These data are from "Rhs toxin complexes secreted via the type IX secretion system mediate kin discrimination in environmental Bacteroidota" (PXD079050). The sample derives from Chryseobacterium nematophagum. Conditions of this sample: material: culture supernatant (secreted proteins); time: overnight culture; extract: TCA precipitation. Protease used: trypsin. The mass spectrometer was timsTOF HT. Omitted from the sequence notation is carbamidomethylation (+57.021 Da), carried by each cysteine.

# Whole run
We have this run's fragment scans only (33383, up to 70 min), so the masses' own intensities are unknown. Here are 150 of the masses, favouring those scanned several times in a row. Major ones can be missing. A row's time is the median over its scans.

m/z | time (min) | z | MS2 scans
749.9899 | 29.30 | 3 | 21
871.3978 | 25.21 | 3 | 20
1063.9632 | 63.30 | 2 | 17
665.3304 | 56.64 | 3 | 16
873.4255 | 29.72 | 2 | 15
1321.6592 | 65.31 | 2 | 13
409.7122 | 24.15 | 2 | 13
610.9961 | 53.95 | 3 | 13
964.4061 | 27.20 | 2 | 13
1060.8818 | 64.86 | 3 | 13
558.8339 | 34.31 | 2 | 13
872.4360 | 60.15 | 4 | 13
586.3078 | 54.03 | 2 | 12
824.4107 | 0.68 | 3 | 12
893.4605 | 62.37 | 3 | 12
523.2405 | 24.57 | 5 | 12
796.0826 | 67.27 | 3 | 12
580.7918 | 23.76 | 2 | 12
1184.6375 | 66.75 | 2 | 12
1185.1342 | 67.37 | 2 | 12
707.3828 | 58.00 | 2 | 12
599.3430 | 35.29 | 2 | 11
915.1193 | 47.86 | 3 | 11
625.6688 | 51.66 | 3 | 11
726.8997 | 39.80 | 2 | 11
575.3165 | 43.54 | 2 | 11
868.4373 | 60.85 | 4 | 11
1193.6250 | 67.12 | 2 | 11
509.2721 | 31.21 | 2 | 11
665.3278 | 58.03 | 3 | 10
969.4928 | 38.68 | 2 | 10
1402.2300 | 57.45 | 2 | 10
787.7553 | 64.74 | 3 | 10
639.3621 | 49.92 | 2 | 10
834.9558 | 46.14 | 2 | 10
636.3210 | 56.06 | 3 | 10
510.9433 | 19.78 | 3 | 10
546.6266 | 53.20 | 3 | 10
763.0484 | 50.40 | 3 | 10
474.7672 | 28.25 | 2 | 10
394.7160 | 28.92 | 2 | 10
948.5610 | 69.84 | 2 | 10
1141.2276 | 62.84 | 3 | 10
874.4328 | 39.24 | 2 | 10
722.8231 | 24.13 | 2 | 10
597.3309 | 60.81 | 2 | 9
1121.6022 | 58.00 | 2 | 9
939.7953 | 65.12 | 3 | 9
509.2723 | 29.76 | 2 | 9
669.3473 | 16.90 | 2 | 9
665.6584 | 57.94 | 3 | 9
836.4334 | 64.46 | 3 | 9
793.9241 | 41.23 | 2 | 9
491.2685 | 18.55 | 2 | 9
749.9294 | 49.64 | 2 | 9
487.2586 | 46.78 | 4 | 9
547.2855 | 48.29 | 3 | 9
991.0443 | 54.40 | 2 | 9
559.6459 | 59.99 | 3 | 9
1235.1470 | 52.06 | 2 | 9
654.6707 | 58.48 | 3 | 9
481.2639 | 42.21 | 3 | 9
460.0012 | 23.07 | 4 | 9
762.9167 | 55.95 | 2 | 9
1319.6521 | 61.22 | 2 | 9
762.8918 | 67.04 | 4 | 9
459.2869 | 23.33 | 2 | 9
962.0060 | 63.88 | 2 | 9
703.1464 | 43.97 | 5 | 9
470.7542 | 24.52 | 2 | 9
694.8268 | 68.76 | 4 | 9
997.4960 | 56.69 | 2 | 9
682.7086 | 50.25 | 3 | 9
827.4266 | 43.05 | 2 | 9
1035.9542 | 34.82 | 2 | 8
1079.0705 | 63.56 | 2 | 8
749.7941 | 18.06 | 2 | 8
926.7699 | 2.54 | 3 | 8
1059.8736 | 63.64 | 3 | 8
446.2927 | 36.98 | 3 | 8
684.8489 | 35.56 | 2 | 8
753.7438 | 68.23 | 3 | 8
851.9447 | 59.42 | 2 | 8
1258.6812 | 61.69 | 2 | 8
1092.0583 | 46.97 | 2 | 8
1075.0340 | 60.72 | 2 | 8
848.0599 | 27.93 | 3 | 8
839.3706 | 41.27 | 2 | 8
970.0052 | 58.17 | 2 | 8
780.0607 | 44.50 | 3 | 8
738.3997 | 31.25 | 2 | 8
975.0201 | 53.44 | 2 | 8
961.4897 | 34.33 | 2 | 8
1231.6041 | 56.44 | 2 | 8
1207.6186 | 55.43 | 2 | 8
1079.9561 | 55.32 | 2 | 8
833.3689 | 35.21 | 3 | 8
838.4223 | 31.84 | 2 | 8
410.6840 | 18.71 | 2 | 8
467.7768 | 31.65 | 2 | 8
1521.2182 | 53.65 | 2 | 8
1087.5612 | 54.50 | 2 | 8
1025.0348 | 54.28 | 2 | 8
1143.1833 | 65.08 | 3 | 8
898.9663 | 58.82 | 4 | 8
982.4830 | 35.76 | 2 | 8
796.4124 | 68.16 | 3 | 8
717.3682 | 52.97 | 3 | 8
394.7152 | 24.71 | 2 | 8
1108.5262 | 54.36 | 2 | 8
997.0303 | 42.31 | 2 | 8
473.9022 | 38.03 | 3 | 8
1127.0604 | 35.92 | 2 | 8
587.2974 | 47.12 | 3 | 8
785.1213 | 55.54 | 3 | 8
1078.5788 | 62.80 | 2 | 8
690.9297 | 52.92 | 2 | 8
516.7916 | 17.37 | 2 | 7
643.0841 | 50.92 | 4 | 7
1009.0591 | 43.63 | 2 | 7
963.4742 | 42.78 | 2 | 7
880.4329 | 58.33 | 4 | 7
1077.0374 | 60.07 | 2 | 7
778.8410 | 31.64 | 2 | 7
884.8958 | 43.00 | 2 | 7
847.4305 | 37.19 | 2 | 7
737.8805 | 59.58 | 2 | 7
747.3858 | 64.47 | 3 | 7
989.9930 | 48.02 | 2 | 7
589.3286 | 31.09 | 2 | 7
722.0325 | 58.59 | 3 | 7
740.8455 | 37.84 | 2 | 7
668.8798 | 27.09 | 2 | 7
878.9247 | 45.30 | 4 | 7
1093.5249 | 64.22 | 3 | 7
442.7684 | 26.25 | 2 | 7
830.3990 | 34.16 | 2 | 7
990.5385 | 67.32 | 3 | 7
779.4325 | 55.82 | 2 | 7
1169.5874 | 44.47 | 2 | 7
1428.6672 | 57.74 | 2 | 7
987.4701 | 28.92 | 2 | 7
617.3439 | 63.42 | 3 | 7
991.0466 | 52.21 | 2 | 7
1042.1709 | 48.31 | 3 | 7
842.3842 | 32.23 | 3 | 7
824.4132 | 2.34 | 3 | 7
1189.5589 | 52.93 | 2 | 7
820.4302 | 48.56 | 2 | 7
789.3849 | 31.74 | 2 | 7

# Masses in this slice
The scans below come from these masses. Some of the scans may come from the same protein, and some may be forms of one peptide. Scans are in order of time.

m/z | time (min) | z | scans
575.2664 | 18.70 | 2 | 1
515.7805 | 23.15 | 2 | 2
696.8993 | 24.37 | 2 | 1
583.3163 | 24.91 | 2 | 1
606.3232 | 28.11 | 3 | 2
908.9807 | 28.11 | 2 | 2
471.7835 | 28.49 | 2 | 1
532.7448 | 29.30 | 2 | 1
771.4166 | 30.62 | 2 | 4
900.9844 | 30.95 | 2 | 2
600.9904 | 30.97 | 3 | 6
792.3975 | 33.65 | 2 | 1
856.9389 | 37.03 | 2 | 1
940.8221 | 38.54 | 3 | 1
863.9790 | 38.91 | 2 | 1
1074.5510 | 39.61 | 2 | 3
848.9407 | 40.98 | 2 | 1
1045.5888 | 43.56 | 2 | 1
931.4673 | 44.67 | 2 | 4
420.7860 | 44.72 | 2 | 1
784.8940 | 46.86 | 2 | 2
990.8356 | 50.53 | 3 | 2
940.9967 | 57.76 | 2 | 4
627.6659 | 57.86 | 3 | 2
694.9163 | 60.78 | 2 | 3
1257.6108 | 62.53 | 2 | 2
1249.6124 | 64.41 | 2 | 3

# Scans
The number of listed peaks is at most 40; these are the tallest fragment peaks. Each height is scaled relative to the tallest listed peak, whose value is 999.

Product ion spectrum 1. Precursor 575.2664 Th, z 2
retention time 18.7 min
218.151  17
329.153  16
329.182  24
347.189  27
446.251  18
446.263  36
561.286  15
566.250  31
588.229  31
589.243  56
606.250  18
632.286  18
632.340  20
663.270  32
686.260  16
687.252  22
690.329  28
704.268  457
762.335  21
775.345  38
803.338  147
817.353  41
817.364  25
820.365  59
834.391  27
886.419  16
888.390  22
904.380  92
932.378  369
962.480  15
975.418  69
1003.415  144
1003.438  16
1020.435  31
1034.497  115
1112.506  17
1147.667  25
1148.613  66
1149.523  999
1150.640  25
Peak assignments: none
Interpretation: no confident match

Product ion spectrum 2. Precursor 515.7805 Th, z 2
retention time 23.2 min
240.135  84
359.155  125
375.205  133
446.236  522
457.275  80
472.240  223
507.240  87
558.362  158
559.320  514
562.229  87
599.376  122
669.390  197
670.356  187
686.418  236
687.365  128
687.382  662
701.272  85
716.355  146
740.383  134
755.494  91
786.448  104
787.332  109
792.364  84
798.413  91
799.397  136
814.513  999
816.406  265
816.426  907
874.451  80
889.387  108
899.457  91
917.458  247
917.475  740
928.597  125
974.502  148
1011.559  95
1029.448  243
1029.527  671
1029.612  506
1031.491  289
Peak assignments: 375.21 is y3 +EAR, 446.24 is y4 +A, 559.32 is y5 +I, 687.38 is y6 +Q, 816.43 is y7 +Q[+0.9840], 917.48 is y8 +T, 472.24 is b4, 670.36 is y6-NH3, 798.41 is y7-H2O, 799.40 is y7-NH3, 899.46 is y8-H2O, 359.16 is TQ[+0.9840]Q internal
Interpretation: ITQ[+0.9840]QIAEAR
Probability correct: 99%
Protein: Transcription elongation factor GreA (greA, A0A3M7LEQ0)

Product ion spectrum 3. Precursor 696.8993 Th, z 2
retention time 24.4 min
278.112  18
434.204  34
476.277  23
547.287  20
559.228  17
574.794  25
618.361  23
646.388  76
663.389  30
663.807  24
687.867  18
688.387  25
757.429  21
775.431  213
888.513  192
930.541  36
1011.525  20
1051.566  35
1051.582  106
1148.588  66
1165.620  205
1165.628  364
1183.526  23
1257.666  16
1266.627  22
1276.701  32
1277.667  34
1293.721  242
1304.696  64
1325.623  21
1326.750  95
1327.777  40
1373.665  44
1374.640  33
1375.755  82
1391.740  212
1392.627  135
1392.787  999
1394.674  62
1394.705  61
Peak assignments: 646.39 is y5, 775.43 is y6 +E, 888.51 is y7 +I, 1051.58 is y8 +Y, 1165.62 is y9 +N, 1293.72 is y10 +K, 618.36 is b5, 1148.59 is y9-NH3, 1276.70 is y10-NH3, 688.39 is parent-NH3^2, 1392.79 is parent
Interpretation: VKNYIETEIKR
Probability correct: 99%
Protein: Transcription termination/antitermination protein NusG (nusG, A0A3M7L621)

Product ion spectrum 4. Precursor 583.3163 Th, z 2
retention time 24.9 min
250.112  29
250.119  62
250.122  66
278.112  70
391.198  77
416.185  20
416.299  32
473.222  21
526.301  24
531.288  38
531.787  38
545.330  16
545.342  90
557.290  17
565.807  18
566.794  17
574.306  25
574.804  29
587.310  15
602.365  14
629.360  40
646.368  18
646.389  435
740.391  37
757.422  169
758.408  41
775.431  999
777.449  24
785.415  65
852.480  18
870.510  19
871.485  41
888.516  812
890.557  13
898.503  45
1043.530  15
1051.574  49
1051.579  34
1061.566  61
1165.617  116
Compared with scan 3, the neutral mass is about 227.17 Da lighter. The peaks in common include scan 3's y5, y6, y7 and y8. Moved by the same mass: scan 3's b5 to 391.20 (b3 here).
Peak assignments: 416.30 is y3 +IKR, 545.34 is y4 +E, 646.39 is y5 +T, 775.43 is y6 +E, 888.52 is y7 +I, 1051.58 is y8 +Y, 278.11 is b2 +NY, 391.20 is b3 +I, 629.36 is y5-NH3, 757.42 is y6-H2O, 758.41 is y6-NH3, 870.51 is y7-H2O, 871.49 is y7-NH3, 250.12 is a2, 574.31 is parent-H2O^2, 574.80 is parent-NH3^2, 1165.62 is parent, 473.22 is IETE internal
Interpretation: NYIETEIKR
Probability correct: 99%
Protein: Transcription termination/antitermination protein NusG (nusG, A0A3M7L621)

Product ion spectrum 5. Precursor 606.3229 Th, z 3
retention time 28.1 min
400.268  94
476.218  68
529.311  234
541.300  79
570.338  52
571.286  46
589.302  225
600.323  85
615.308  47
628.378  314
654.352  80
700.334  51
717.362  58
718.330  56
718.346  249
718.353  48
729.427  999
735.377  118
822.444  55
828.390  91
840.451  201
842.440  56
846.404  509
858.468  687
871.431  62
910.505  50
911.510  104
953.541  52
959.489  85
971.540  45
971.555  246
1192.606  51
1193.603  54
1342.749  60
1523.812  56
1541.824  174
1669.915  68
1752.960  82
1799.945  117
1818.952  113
Peak assignments: 400.27 is y3 +RPK, 529.31 is y4 +E, 628.38 is y5 +V, 729.43 is y6 +T, 858.47 is y7 +E, 971.56 is y8 +L, 1541.82 is y13, 1669.92 is y14 +K, 476.22 is b4, 589.30 is b5 +L, 718.35 is b6 +E, 846.40 is b7 +Q, 959.49 is b8 +L, 840.45 is y7-H2O, 953.54 is y8-H2O, 541.30 is y9-H2O^2, 1523.81 is y13-H2O, 700.33 is b6-H2O, 828.39 is b7-H2O, 600.32 is parent-H2O^3
Interpretation: M[+15.9949]KAELEQLETVERPK
Probability correct: 99%
Protein: Transcription elongation factor GreA (greA, A0A3M7LEQ0)

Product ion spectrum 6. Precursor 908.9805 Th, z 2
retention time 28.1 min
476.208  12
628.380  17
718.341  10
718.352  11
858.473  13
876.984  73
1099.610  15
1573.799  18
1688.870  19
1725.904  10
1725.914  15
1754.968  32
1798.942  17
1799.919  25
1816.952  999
The same neutral mass as scan 5, at another charge and at about the same time. Shared peaks include scan 5's b4, b6, y5 and y7.
Peak assignments: 628.38 is y5, 858.47 is y7 +ET, 1099.61 is y9 +QL, 476.21 is b4, 718.34 is b6 +LE, 1573.80 is b13, 876.98 is parent-CH4SO^2, 1816.95 is parent
Interpretation: M[+15.9949]KAELEQLETVERPK
Probability correct: 90%
Protein: Transcription elongation factor GreA (greA, A0A3M7LEQ0)

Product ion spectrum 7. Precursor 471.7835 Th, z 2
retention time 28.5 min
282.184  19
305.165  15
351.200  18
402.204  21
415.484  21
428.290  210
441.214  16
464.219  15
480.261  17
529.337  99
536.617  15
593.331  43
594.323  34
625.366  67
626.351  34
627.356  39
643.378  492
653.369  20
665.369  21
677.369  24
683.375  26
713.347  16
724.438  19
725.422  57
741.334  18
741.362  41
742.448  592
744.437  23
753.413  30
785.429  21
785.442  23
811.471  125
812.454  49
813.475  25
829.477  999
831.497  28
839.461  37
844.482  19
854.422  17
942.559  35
Peak assignments: 428.29 is y4, 529.34 is y5 +T, 643.38 is y6 +N, 742.45 is y7 +V, 829.48 is y8 +S, 725.42 is b7, 625.37 is y6-H2O, 626.35 is y6-NH3, 724.44 is y7-H2O, 811.47 is y8-H2O, 812.45 is y8-NH3, 282.18 is b3-H2O, 594.32 is b6-H2O, 942.56 is parent
Interpretation: ISVNTPIAK
Probability correct: 99%
Protein: Transcription elongation factor GreA (greA, A0A3M7LEQ0)

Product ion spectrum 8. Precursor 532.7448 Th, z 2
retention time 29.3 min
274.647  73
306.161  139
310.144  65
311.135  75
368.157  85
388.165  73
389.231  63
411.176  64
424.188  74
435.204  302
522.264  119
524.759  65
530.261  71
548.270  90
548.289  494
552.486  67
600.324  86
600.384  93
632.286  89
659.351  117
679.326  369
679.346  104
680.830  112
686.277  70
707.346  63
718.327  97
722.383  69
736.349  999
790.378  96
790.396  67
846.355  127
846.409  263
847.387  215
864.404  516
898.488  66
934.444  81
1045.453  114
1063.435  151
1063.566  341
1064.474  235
Peak assignments: 306.16 is y2 +MR, 435.20 is y3 +E, 548.29 is y4 +L, 274.65 is y4^2, 679.33 is y5 +M, 736.35 is y6 +G, 864.40 is y7 +Q, 846.41 is y7-H2O, 847.39 is y7-NH3, 424.19 is y7-NH3^2, 311.14 is b3-H2O, 368.16 is b4-H2O, 388.17 is AQGM internal
Interpretation: EAQGMLEMR
Probability correct: 99%
Protein: Transcription elongation factor GreA (greA, A0A3M7LEQ0)

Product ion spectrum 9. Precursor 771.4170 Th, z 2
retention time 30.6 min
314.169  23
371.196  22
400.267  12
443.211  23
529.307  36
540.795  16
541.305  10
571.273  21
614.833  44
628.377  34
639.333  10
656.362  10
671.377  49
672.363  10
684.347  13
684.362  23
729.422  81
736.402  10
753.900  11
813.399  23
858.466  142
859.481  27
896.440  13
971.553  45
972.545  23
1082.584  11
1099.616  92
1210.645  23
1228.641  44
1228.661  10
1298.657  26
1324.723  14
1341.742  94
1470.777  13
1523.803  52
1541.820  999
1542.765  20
Against scan 6, this peptide measures about 275.13 Da lighter. The peaks in common include scan 6's y5, y7 and y9. Shifted by that mass: scan 6's b6 to 443.21 (b4 here), b13 to 1298.66 (b11 here).
Peak assignments: 400.27 is y3 +RPK, 529.31 is y4 +E, 628.38 is y5 +V, 729.42 is y6 +T, 858.47 is y7 +E, 971.55 is y8 +L, 1099.62 is y9 +Q, 1228.66 is y10 +E, 614.83 is y10^2, 1341.74 is y11 +L, 671.38 is y11^2, 1470.78 is y12 +E, 314.17 is b3 +AEL, 443.21 is b4 +E, 571.27 is b5 +Q, 684.36 is b6 +L, 813.40 is b7 +E, 1298.66 is b11, 1082.58 is y9-NH3, 541.31 is y9-H2O^2, 1210.65 is y10-H2O, 1324.72 is y11-NH3, 896.44 is b8-H2O, 656.36 is a6, 1541.82 is parent
Interpretation: AELEQLETVERPK
Probability correct: 99%
Protein: Transcription elongation factor GreA (greA, A0A3M7LEQ0)

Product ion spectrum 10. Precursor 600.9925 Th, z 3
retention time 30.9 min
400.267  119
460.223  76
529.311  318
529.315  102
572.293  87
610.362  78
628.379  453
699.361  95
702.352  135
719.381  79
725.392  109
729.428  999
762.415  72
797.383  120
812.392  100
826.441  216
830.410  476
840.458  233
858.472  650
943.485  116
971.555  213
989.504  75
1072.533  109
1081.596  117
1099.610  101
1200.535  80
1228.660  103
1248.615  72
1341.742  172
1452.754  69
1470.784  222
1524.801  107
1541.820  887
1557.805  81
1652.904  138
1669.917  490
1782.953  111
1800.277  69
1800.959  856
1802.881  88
Compared with scan 6, the neutral mass is about 15.99 Da lighter. Shared peaks include that scan's y5, y7 and y9. Moved by the same mass: scan 6's b4 to 460.22, b6 to 702.35, b13 to 1557.81.
Peak assignments: 400.27 is y3 +RPK, 529.31 is y4 +E, 628.38 is y5 +V, 729.43 is y6 +T, 858.47 is y7 +E, 971.56 is y8 +L, 1099.61 is y9 +Q, 1228.66 is y10 +E, 1341.74 is y11 +L, 1470.78 is y12 +E, 1541.82 is y13 +A, 1669.92 is y14 +K, 460.22 is b4, 702.35 is b6 +LE, 830.41 is b7 +Q, 1072.53 is b9 +LE, 1557.81 is b13, 840.46 is y7-H2O, 1081.60 is y9-H2O, 1524.80 is y13-NH3, 762.42 is y13-H2O^2, 1652.90 is y14-NH3, 1800.96 is parent
Interpretation: MKAELEQLETVERPK
Probability correct: 99%
Protein: Transcription elongation factor GreA (greA, A0A3M7LEQ0)

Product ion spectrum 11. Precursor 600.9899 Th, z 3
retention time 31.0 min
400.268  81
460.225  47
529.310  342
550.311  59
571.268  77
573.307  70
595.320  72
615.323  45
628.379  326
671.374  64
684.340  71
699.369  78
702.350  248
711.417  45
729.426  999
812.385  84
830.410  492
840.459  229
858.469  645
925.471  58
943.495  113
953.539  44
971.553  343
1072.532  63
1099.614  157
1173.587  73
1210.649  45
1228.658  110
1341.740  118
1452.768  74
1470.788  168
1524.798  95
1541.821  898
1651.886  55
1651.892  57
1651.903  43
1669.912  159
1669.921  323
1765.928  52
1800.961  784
The same precursor as scan 10 and at about the same time. Shared peaks include scan 10's y7, y8, y9, y10, y11, y12, y13 and y14.
Peak assignments: 400.27 is y3 +RPK, 529.31 is y4 +E, 628.38 is y5 +V, 729.43 is y6 +T, 858.47 is y7 +E, 971.55 is y8 +L, 1099.61 is y9 +Q, 550.31 is y9^2, 1228.66 is y10 +E, 1341.74 is y11 +L, 671.37 is y11^2, 1470.79 is y12 +E, 1541.82 is y13 +A, 1669.91 is y14 +K, 460.23 is b4, 573.31 is b5 +L, 702.35 is b6 +E, 830.41 is b7 +Q, 943.50 is b8 +L, 1072.53 is b9 +E, 1173.59 is b10 +T, 711.42 is y6-H2O, 840.46 is y7-H2O, 953.54 is y8-H2O, 1210.65 is y10-H2O, 1452.77 is y12-H2O, 1524.80 is y13-NH3, 1651.90 is y14-H2O, 684.34 is b6-H2O, 595.32 is parent-NH3^3, 1800.96 is parent
Interpretation: MKAELEQLETVERPK
Probability correct: 99%
Protein: Transcription elongation factor GreA (greA, A0A3M7LEQ0)

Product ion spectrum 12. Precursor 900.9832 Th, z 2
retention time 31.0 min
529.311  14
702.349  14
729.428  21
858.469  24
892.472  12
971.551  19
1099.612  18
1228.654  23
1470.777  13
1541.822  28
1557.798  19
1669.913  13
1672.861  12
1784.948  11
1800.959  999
The same neutral mass as scan 10, in a different charge state and at about the same time. Recurring here: that scan's y6, y7, y8, y9, y10, y12, y13 and y14.
Peak assignments: 529.31 is y4, 729.43 is y6 +TV, 858.47 is y7 +E, 971.55 is y8 +L, 1099.61 is y9 +Q, 1228.65 is y10 +E, 1470.78 is y12 +EL, 1541.82 is y13 +A, 1669.91 is y14 +K, 702.35 is b6, 1557.80 is b13, 892.47 is parent-NH3^2, 1800.96 is parent
Interpretation: MKAELEQLETVERPK
Probability correct: 99%
Protein: Transcription elongation factor GreA (greA, A0A3M7LEQ0)

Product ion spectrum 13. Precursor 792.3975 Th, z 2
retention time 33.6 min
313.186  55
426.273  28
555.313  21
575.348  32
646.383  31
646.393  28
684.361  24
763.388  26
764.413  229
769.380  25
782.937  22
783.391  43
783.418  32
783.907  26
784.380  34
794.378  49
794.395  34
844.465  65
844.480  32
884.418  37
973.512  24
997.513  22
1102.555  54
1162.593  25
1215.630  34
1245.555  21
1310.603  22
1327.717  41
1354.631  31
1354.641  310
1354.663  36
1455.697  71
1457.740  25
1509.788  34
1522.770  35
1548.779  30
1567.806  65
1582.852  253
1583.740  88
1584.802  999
Peak assignments: 884.42 is y7, 997.51 is y8 +L, 1354.64 is y11 +PME, 1455.70 is y12 +T, 769.38 is b7-H2O, 783.39 is parent-H2O^2
Interpretation: KTPMELSYMQVEK
Probability correct: 90%
Protein: Transcription termination/antitermination protein NusG (nusG, A0A3M7L621)

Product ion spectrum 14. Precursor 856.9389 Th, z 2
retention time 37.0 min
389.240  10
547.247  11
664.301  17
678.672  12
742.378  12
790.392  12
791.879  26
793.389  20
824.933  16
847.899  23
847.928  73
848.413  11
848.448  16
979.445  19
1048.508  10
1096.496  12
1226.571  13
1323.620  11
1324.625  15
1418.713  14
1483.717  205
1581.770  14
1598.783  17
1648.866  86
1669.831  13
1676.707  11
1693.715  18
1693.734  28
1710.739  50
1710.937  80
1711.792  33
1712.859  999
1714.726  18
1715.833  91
Peak assignments: 389.24 is y3 +EKI, 1483.72 is y12, 1324.63 is b11, 1581.77 is b13 +EK, 824.93 is parent-CH4SO^2, 847.93 is parent-H2O^2, 848.41 is parent-NH3^2, 1712.86 is parent
Interpretation: KTPMELSYM[+15.9949]QVEKI
Probability correct: 35%
Close rivals: KTPM[+15.9949]ELSYMQVEKI (25%); another sequence or form (40%)
Protein: Transcription termination/antitermination protein NusG (nusG, A0A3M7L621), if the peptide is right

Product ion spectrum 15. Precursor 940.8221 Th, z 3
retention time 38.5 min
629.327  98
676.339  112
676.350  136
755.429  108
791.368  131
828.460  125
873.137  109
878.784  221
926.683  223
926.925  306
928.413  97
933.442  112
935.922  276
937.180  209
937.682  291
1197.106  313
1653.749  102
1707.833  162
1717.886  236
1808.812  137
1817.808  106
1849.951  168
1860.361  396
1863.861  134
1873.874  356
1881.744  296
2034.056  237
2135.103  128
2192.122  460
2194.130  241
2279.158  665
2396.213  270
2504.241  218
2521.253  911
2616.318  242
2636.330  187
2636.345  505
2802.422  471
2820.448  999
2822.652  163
Peak assignments: 1849.95 is y18, 2034.06 is y20 +AL, 2135.10 is y21 +T, 2192.12 is y22 +G, 2279.16 is y23 +S, 1197.11 is y24^2 +N, 2521.25 is y25 +Q, 878.78 is y26^3 +L, 629.33 is b6, 2504.24 is y25-NH3, 2616.32 is y26-H2O, 2820.45 is parent
Interpretation: SVLQNSGTALMSTGIASGENKAEEAVKK
Probability correct: 90%
Protein: Cell division protein FtsZ (ftsZ, A0A3M7TC26)

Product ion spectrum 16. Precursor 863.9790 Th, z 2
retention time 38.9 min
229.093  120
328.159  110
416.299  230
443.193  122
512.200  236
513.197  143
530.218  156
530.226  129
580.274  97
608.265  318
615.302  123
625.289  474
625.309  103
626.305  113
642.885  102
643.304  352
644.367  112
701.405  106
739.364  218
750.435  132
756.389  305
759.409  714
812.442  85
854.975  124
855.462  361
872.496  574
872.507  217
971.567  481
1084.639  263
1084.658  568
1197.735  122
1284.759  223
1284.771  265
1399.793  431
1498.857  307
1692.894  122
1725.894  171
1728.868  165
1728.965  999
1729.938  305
Peak assignments: 416.30 is y3 +KLR, 759.41 is y6 +NND, 872.50 is y7 +I, 971.57 is y8 +V, 1084.64 is y9 +I, 1197.74 is y10 +L, 1284.76 is y11 +S, 642.89 is y11^2, 1399.79 is y12 +D, 1498.86 is y13 +V, 229.09 is b2 +NN, 328.16 is b3 +V, 443.19 is b4 +D, 530.22 is b5 +S, 643.30 is b6 +L, 756.39 is b7 +I, 855.46 is b8 +V, 513.20 is b5-NH3, 625.29 is b6-H2O, 739.36 is b7-NH3, 854.98 is parent-H2O^2
Interpretation: NNVDSLIVINNDKLR
Probability correct: 99%
Protein: Cell division protein FtsZ (ftsZ, A0A3M7TC26)

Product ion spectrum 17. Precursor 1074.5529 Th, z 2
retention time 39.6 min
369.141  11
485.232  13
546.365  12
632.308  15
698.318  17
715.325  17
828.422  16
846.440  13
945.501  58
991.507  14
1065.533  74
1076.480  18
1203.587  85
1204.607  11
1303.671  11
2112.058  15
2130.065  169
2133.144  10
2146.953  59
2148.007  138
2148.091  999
Peak assignments: 546.37 is y5, 991.51 is y9, 1203.59 is y11 +PD, 485.23 is b4, 632.31 is b5 +F, 846.44 is b7 +TL, 945.50 is b8 +V, 369.14 is b3-NH3, 828.42 is b7-H2O, 1065.53 is parent-H2O^2, 2148.09 is parent
Interpretation: QEQVFTLVPDNESDLKTGK
Probability correct: 90%
Protein: Transcription elongation factor GreA (greA, A0A3M7LEQ0)

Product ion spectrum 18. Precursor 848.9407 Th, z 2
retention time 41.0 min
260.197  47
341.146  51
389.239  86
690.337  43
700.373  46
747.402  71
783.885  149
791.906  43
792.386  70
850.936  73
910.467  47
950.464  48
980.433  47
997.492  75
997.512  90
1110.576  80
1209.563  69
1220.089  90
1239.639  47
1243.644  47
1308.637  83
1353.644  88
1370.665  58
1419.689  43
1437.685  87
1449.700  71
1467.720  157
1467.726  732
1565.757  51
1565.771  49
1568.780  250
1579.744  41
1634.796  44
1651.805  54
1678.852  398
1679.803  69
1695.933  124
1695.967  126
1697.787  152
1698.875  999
Against scan 13, the neutral mass is about 113.09 Da heavier. Shifted by that mass: that scan's y7 to 997.51 (y8 here), y8 to 1110.58 (y9 here), y11 to 1467.72 (y12 here), y12 to 1568.78 (y13 here).
Peak assignments: 260.20 is y2 +KI, 389.24 is y3 +E, 747.40 is y6 +MQV, 910.47 is y7 +Y, 997.51 is y8 +S, 1110.58 is y9 +L, 1239.64 is y10 +E, 1370.67 is y11 +M, 1467.72 is y12 +P, 1568.78 is y13 +T, 700.37 is b6, 950.46 is b8 +SY, 1209.56 is b10 +MQ, 1308.64 is b11 +V, 1437.69 is b12 +E, 1565.77 is b13 +K, 1353.64 is y11-NH3, 1449.70 is y12-H2O, 1419.69 is b12-H2O
Interpretation: KTPMELSYMQVEKI
Probability correct: 99%
Protein: Transcription termination/antitermination protein NusG (nusG, A0A3M7L621)

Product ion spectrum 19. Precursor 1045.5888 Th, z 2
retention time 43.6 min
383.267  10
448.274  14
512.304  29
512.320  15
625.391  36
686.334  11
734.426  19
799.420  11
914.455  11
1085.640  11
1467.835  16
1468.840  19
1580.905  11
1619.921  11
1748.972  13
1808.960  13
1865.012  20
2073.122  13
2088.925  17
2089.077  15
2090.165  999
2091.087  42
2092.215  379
Peak assignments: 448.27 is y4, 1619.92 is y15, 1748.97 is y16 +E, 686.33 is b6, 799.42 is b7 +L, 914.46 is b8 +D, 2090.17 is parent
Interpretation: IIDESQLDTSKVSILTTVK
Probability correct: 90%
Protein: Transcription elongation factor GreA (greA, A0A3M7LEQ0)

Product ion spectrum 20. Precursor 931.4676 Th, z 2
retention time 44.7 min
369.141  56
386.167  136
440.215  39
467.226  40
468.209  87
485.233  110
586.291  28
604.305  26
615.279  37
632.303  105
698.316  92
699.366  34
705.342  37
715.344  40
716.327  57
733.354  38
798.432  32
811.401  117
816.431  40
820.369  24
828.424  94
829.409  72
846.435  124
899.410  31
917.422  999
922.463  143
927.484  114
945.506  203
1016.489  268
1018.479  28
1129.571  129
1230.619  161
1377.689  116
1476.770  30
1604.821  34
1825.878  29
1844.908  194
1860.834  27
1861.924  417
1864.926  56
Against scan 17, this peptide measures about 286.17 Da lighter. The peaks in common include that scan's b4, b5, b7 and b8. Moved by the same mass: that scan's y9 to 705.34 (y6 here), y11 to 917.42 (y8 here).
Peak assignments: 705.34 is y6, 820.37 is y7 +D, 917.42 is y8 +P, 1016.49 is y9 +V, 1129.57 is y10 +L, 1230.62 is y11 +T, 1377.69 is y12 +F, 1476.77 is y13 +V, 1604.82 is y14 +Q, 386.17 is b3 +QEQ, 485.23 is b4 +V, 632.30 is b5 +F, 733.35 is b6 +T, 846.44 is b7 +L, 945.51 is b8 +V, 899.41 is y8-H2O, 369.14 is b3-NH3, 467.23 is b4-H2O, 468.21 is b4-NH3, 615.28 is b5-NH3, 715.34 is b6-H2O, 716.33 is b6-NH3, 828.42 is b7-H2O, 829.41 is b7-NH3, 927.48 is b8-H2O, 604.31 is a5, 922.46 is parent-H2O^2, 1861.92 is parent
Interpretation: QEQVFTLVPDNESDLK
Probability correct: 99%
Protein: Transcription elongation factor GreA (greA, A0A3M7LEQ0)

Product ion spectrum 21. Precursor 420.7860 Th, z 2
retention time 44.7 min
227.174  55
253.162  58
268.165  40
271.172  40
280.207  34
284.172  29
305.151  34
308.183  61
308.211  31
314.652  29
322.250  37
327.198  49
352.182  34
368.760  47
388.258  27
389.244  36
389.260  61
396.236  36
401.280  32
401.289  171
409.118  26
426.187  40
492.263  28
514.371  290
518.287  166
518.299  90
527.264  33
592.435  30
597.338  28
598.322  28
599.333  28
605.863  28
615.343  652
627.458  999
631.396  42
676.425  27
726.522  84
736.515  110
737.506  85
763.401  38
Peak assignments: 401.29 is y3 +LIR, 514.37 is y4 +L, 627.46 is y5 +L, 726.52 is y6 +V, 327.20 is b3 +NVL, 271.17 is y2-NH3, 227.17 is LL internal
Interpretation: NVLLLIR
Probability correct: 98%
Protein: Cell division protein FtsZ (ftsZ, A0A3M7TC26)

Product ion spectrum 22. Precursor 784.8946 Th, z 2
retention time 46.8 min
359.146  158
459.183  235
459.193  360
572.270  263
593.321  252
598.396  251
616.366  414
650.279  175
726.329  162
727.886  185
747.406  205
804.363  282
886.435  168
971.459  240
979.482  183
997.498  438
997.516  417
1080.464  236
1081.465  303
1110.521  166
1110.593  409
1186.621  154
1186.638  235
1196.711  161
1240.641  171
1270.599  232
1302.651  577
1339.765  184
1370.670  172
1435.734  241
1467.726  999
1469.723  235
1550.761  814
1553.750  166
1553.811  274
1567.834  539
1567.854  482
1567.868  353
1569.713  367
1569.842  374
Against scan 18, this peptide measures about 128.09 Da lighter. Shared peaks include scan 18's y6, y8, y9, y11 and y12. Moved by the same mass: scan 18's b6 to 572.27 (b5 here), b10 to 1081.47 (b9 here).
Peak assignments: 616.37 is y5, 747.41 is y6 +M, 997.50 is y8 +SY, 1110.59 is y9 +L, 1370.67 is y11 +ME, 1467.73 is y12 +P, 459.19 is b4, 572.27 is b5 +L, 1081.47 is b9, 979.48 is y8-H2O, 804.36 is b7-H2O
Interpretation: TPMELSYMQVEKI
Probability correct: 99%
Protein: Transcription termination/antitermination protein NusG (nusG, A0A3M7L621)

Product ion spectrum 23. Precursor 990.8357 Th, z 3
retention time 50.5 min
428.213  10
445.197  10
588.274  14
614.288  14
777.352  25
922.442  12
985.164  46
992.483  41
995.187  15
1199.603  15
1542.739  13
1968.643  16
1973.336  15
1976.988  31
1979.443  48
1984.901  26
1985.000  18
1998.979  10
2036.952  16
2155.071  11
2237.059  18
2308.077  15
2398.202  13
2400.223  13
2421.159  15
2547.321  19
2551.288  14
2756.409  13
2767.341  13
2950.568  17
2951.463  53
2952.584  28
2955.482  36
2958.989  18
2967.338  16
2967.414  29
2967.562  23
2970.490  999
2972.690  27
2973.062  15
Peak assignments: none
Interpretation: no peptide assigned

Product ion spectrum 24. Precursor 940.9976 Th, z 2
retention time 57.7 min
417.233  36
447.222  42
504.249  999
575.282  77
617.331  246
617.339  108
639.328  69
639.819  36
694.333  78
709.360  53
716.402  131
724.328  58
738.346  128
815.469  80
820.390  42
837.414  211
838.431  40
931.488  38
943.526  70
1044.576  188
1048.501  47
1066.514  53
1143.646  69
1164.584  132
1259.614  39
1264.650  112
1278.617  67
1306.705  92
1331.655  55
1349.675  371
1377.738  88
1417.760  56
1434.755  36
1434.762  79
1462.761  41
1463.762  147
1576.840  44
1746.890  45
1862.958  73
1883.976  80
Peak assignments: 504.25 is y4, 617.33 is y5 +I, 716.40 is y6 +V, 815.47 is y7 +V, 943.53 is y8 +Q, 1044.58 is y9 +T, 1143.65 is y10 +V, 1306.71 is y11 +Y, 1434.76 is y12 +Q, 447.22 is b4, 575.28 is b5 +Q, 738.35 is b6 +Y, 837.41 is b7 +V, 1066.51 is b9 +TQ, 1264.65 is b11 +VV, 1377.74 is b12 +I, 820.39 is b7-NH3, 1048.50 is b9-H2O
Interpretation: LGFEQYVTQVVIPMEK
Probability correct: 99%
Protein: Transcription termination/antitermination protein NusG (nusG, A0A3M7L621)

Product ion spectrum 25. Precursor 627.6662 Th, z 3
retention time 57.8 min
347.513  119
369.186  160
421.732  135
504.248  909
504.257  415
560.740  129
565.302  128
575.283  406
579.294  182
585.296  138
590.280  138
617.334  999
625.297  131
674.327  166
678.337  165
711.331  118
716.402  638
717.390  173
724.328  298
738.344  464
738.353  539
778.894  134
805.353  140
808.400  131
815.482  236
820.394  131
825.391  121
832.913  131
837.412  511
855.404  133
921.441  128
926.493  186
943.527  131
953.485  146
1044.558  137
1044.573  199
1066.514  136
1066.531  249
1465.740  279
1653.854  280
Same neutral mass as scan 24, in a different charge state and at about the same time. The peaks in common include scan 24's b6, b7, b9, y4, y5, y6, y8 and y9.
Peak assignments: 504.25 is y4, 617.33 is y5 +I, 716.40 is y6 +V, 943.53 is y8 +QV, 1044.57 is y9 +T, 575.28 is b5, 738.34 is b6 +Y, 837.41 is b7 +V, 1066.51 is b9 +TQ, 926.49 is y8-NH3, 820.39 is b7-NH3, 921.44 is b8-NH3
Interpretation: LGFEQYVTQVVIPMEK
Probability correct: 99%
Protein: Transcription termination/antitermination protein NusG (nusG, A0A3M7L621)

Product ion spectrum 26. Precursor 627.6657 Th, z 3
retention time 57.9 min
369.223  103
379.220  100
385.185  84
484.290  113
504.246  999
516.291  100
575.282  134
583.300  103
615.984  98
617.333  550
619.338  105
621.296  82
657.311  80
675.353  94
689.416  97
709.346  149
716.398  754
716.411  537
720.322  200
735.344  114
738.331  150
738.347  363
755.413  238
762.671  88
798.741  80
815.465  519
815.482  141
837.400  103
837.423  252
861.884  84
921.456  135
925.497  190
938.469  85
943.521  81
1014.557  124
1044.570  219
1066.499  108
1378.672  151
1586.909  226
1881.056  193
Same precursor as scan 25 and at about the same time. Recurring here: that scan's b5, b6, b7, y4, y5, y6, y8 and y9.
Peak assignments: 504.25 is y4, 617.33 is y5 +I, 716.40 is y6 +V, 815.47 is y7 +V, 943.52 is y8 +Q, 1044.57 is y9 +T, 575.28 is b5, 738.35 is b6 +Y, 837.42 is b7 +V, 938.47 is b8 +T, 720.32 is b6-H2O
Interpretation: LGFEQYVTQVVIPMEK
Probability correct: 99%
Protein: Transcription termination/antitermination protein NusG (nusG, A0A3M7L621)

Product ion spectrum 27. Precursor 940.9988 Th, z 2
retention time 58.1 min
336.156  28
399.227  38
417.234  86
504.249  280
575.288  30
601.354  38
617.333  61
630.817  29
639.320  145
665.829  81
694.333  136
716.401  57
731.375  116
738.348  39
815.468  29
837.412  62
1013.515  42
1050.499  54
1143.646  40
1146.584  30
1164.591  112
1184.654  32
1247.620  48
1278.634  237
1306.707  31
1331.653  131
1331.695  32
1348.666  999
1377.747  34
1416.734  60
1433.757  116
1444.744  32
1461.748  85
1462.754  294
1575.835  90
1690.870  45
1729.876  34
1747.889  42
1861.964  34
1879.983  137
The same precursor as scan 24 and at about the same time. Recurring here: scan 24's b7, b12, y4, y5, y6, y7, y10 and y11.
Peak assignments: 504.25 is y4, 617.33 is y5 +I, 716.40 is y6 +V, 815.47 is y7 +V, 1143.65 is y10 +VTQ, 1306.71 is y11 +Y, 575.29 is b5, 738.35 is b6 +Y, 837.41 is b7 +V, 1377.75 is b12, 1247.62 is b11-NH3
Interpretation: LGFEQYVTQVVIPMEK
Probability correct: 90%
Protein: Transcription termination/antitermination protein NusG (nusG, A0A3M7L621)
Likely interfering peptide: TYAAMRPSATLNAIIDGI [z=2] - 336.16 is b3, 417.23 is y4, 601.35 is y6, 694.33 is b6, 1050.50 is b10, 1184.65 is y12, 1348.67 is b13, 1461.75 is b14

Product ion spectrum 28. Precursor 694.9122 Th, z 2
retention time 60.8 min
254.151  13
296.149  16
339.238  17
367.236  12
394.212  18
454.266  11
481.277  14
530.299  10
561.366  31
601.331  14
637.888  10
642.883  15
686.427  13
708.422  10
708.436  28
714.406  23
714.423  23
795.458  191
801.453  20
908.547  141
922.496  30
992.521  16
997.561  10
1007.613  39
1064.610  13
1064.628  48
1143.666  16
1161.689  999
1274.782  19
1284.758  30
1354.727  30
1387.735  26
Peak assignments: 561.37 is y5, 708.44 is y6 +F, 795.46 is y7 +S, 908.55 is y8 +I, 1007.61 is y9 +V, 1064.63 is y10 +G, 1161.69 is y11 +P, 1274.78 is y12 +I, 637.89 is y12^2, 481.28 is b5, 1143.67 is y11-H2O, 254.15 is PGV internal, 367.24 is IPGV internal, 454.27 is PGVIS internal, 601.33 is PGVISF internal
Interpretation: NIPGVISFLSLTK
Probability correct: 99%
Protein: Transcription termination/antitermination protein NusG (nusG, A0A3M7L621)

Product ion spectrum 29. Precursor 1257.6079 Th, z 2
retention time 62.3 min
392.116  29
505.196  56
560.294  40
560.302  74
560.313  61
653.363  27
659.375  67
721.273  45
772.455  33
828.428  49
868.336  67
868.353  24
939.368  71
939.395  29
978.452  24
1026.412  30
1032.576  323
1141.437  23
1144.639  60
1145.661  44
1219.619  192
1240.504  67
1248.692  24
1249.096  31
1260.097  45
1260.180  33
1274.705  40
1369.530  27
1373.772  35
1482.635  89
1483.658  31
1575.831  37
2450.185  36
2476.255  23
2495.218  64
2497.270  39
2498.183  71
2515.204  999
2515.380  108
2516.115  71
Peak assignments: 560.30 is y5, 659.38 is y6 +V, 772.46 is y7 +L, 1032.58 is y9 +PY, 1145.66 is y10 +I, 1274.71 is y11 +E, 1373.77 is y12 +V, 1575.83 is y14 +SD, 392.12 is b3 +M[+15.9949]DE, 505.20 is b4 +L, 721.27 is b6 +SE, 868.34 is b7 +F, 939.37 is b8 +A, 1026.41 is b9 +S, 1141.44 is b10 +D, 1240.50 is b11 +V, 1482.64 is b13 +EI, 1249.10 is parent-NH3^2
Interpretation: M[+15.9949]DELSEFASDVEIPYLVGENIK
Probability correct: 99%
Protein: Transcription termination/antitermination protein NusG (nusG, A0A3M7L621)

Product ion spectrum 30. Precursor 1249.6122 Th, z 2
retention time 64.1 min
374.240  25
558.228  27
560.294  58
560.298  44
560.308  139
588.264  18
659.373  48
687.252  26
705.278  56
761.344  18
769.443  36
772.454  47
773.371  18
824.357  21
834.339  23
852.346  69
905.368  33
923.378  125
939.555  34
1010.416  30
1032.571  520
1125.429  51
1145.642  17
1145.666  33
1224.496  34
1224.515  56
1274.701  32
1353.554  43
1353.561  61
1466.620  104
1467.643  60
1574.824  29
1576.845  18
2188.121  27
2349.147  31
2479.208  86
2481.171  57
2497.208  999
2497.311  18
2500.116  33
Against scan 29, this peptide measures about 15.99 Da lighter. The peaks in common include that scan's y5, y6, y7, y9, y10 and y11. Shifted by that mass: scan 29's b6 to 705.28, b7 to 852.35, b8 to 923.38, b9 to 1010.42, b10 to 1125.43.
Peak assignments: 374.24 is y3 +NIK, 560.31 is y5 +GE, 659.37 is y6 +V, 772.45 is y7 +L, 1032.57 is y9 +PY, 1145.67 is y10 +I, 1274.70 is y11 +E, 705.28 is b6, 852.35 is b7 +F, 923.38 is b8 +A, 1010.42 is b9 +S, 1125.43 is b10 +D, 1224.52 is b11 +V, 1353.55 is b12 +E, 1466.62 is b13 +I, 2349.15 is y21-H2O, 558.23 is b5-H2O, 834.34 is b7-H2O, 905.37 is b8-H2O
Interpretation: MDELSEFASDVEIPYLVGENIK
Probability correct: 99%
Protein: Transcription termination/antitermination protein NusG (nusG, A0A3M7L621)

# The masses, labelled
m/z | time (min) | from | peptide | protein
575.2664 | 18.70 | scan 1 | unlabelled | -
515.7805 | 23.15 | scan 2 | ITQ[+0.9840]QIAEAR | greA
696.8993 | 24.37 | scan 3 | VKNYIETEIKR | nusG
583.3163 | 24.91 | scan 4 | NYIETEIKR | nusG
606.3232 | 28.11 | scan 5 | M[+15.9949]KAELEQLETVERPK | greA
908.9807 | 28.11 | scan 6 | M[+15.9949]KAELEQLETVERPK | greA
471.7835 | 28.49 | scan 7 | ISVNTPIAK | greA
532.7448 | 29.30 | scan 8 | EAQGMLEMR | greA
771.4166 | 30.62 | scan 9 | AELEQLETVERPK | greA
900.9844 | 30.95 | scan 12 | MKAELEQLETVERPK | greA
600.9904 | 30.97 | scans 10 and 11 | MKAELEQLETVERPK | greA
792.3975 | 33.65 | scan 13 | KTPMELSYMQVEK | nusG
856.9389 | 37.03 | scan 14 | KTPMELSYM[+15.9949]QVEKI (only a guess) | nusG, if the peptide is right
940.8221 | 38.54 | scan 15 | SVLQNSGTALMSTGIASGENKAEEAVKK | ftsZ
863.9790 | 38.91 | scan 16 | NNVDSLIVINNDKLR | ftsZ
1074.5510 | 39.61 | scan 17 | QEQVFTLVPDNESDLKTGK | greA
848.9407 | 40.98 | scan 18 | KTPMELSYMQVEKI | nusG
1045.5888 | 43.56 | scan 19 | IIDESQLDTSKVSILTTVK | greA
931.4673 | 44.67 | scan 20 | QEQVFTLVPDNESDLK | greA
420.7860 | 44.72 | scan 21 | NVLLLIR | ftsZ
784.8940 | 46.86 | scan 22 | TPMELSYMQVEKI | nusG
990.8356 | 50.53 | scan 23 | unlabelled | -
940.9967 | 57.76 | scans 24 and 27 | LGFEQYVTQVVIPMEK | nusG
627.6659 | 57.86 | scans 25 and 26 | LGFEQYVTQVVIPMEK | nusG
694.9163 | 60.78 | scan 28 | NIPGVISFLSLTK | nusG
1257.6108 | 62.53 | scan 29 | M[+15.9949]DELSEFASDVEIPYLVGENIK | nusG
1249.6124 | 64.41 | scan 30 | MDELSEFASDVEIPYLVGENIK | nusG

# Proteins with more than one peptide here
- Scans 2, 5, 6, 7, 8, 9, 10, 11, 12, 17, 19 and 20: 8 peptides of Transcription elongation factor GreA (greA, A0A3M7LEQ0). These scans cover residues 13-36, 52-60, 73-91 and 99-126 of its 156 residues.
- Scans 3, 4, 13, 18, 22, 24, 25, 26, 27, 28, 29 and 30: 8 peptides of Transcription termination/antitermination protein NusG (nusG, A0A3M7L621). These scans cover residues 19-45, 82-94, 113-134 and 167-180 of its 180 residues. Scan 14 may belong here too.
- Scans 15, 16 and 21: 3 peptides of Cell division protein FtsZ (ftsZ, A0A3M7TC26). These scans cover residues 164-178, 223-250 and 267-273 of its 627 residues.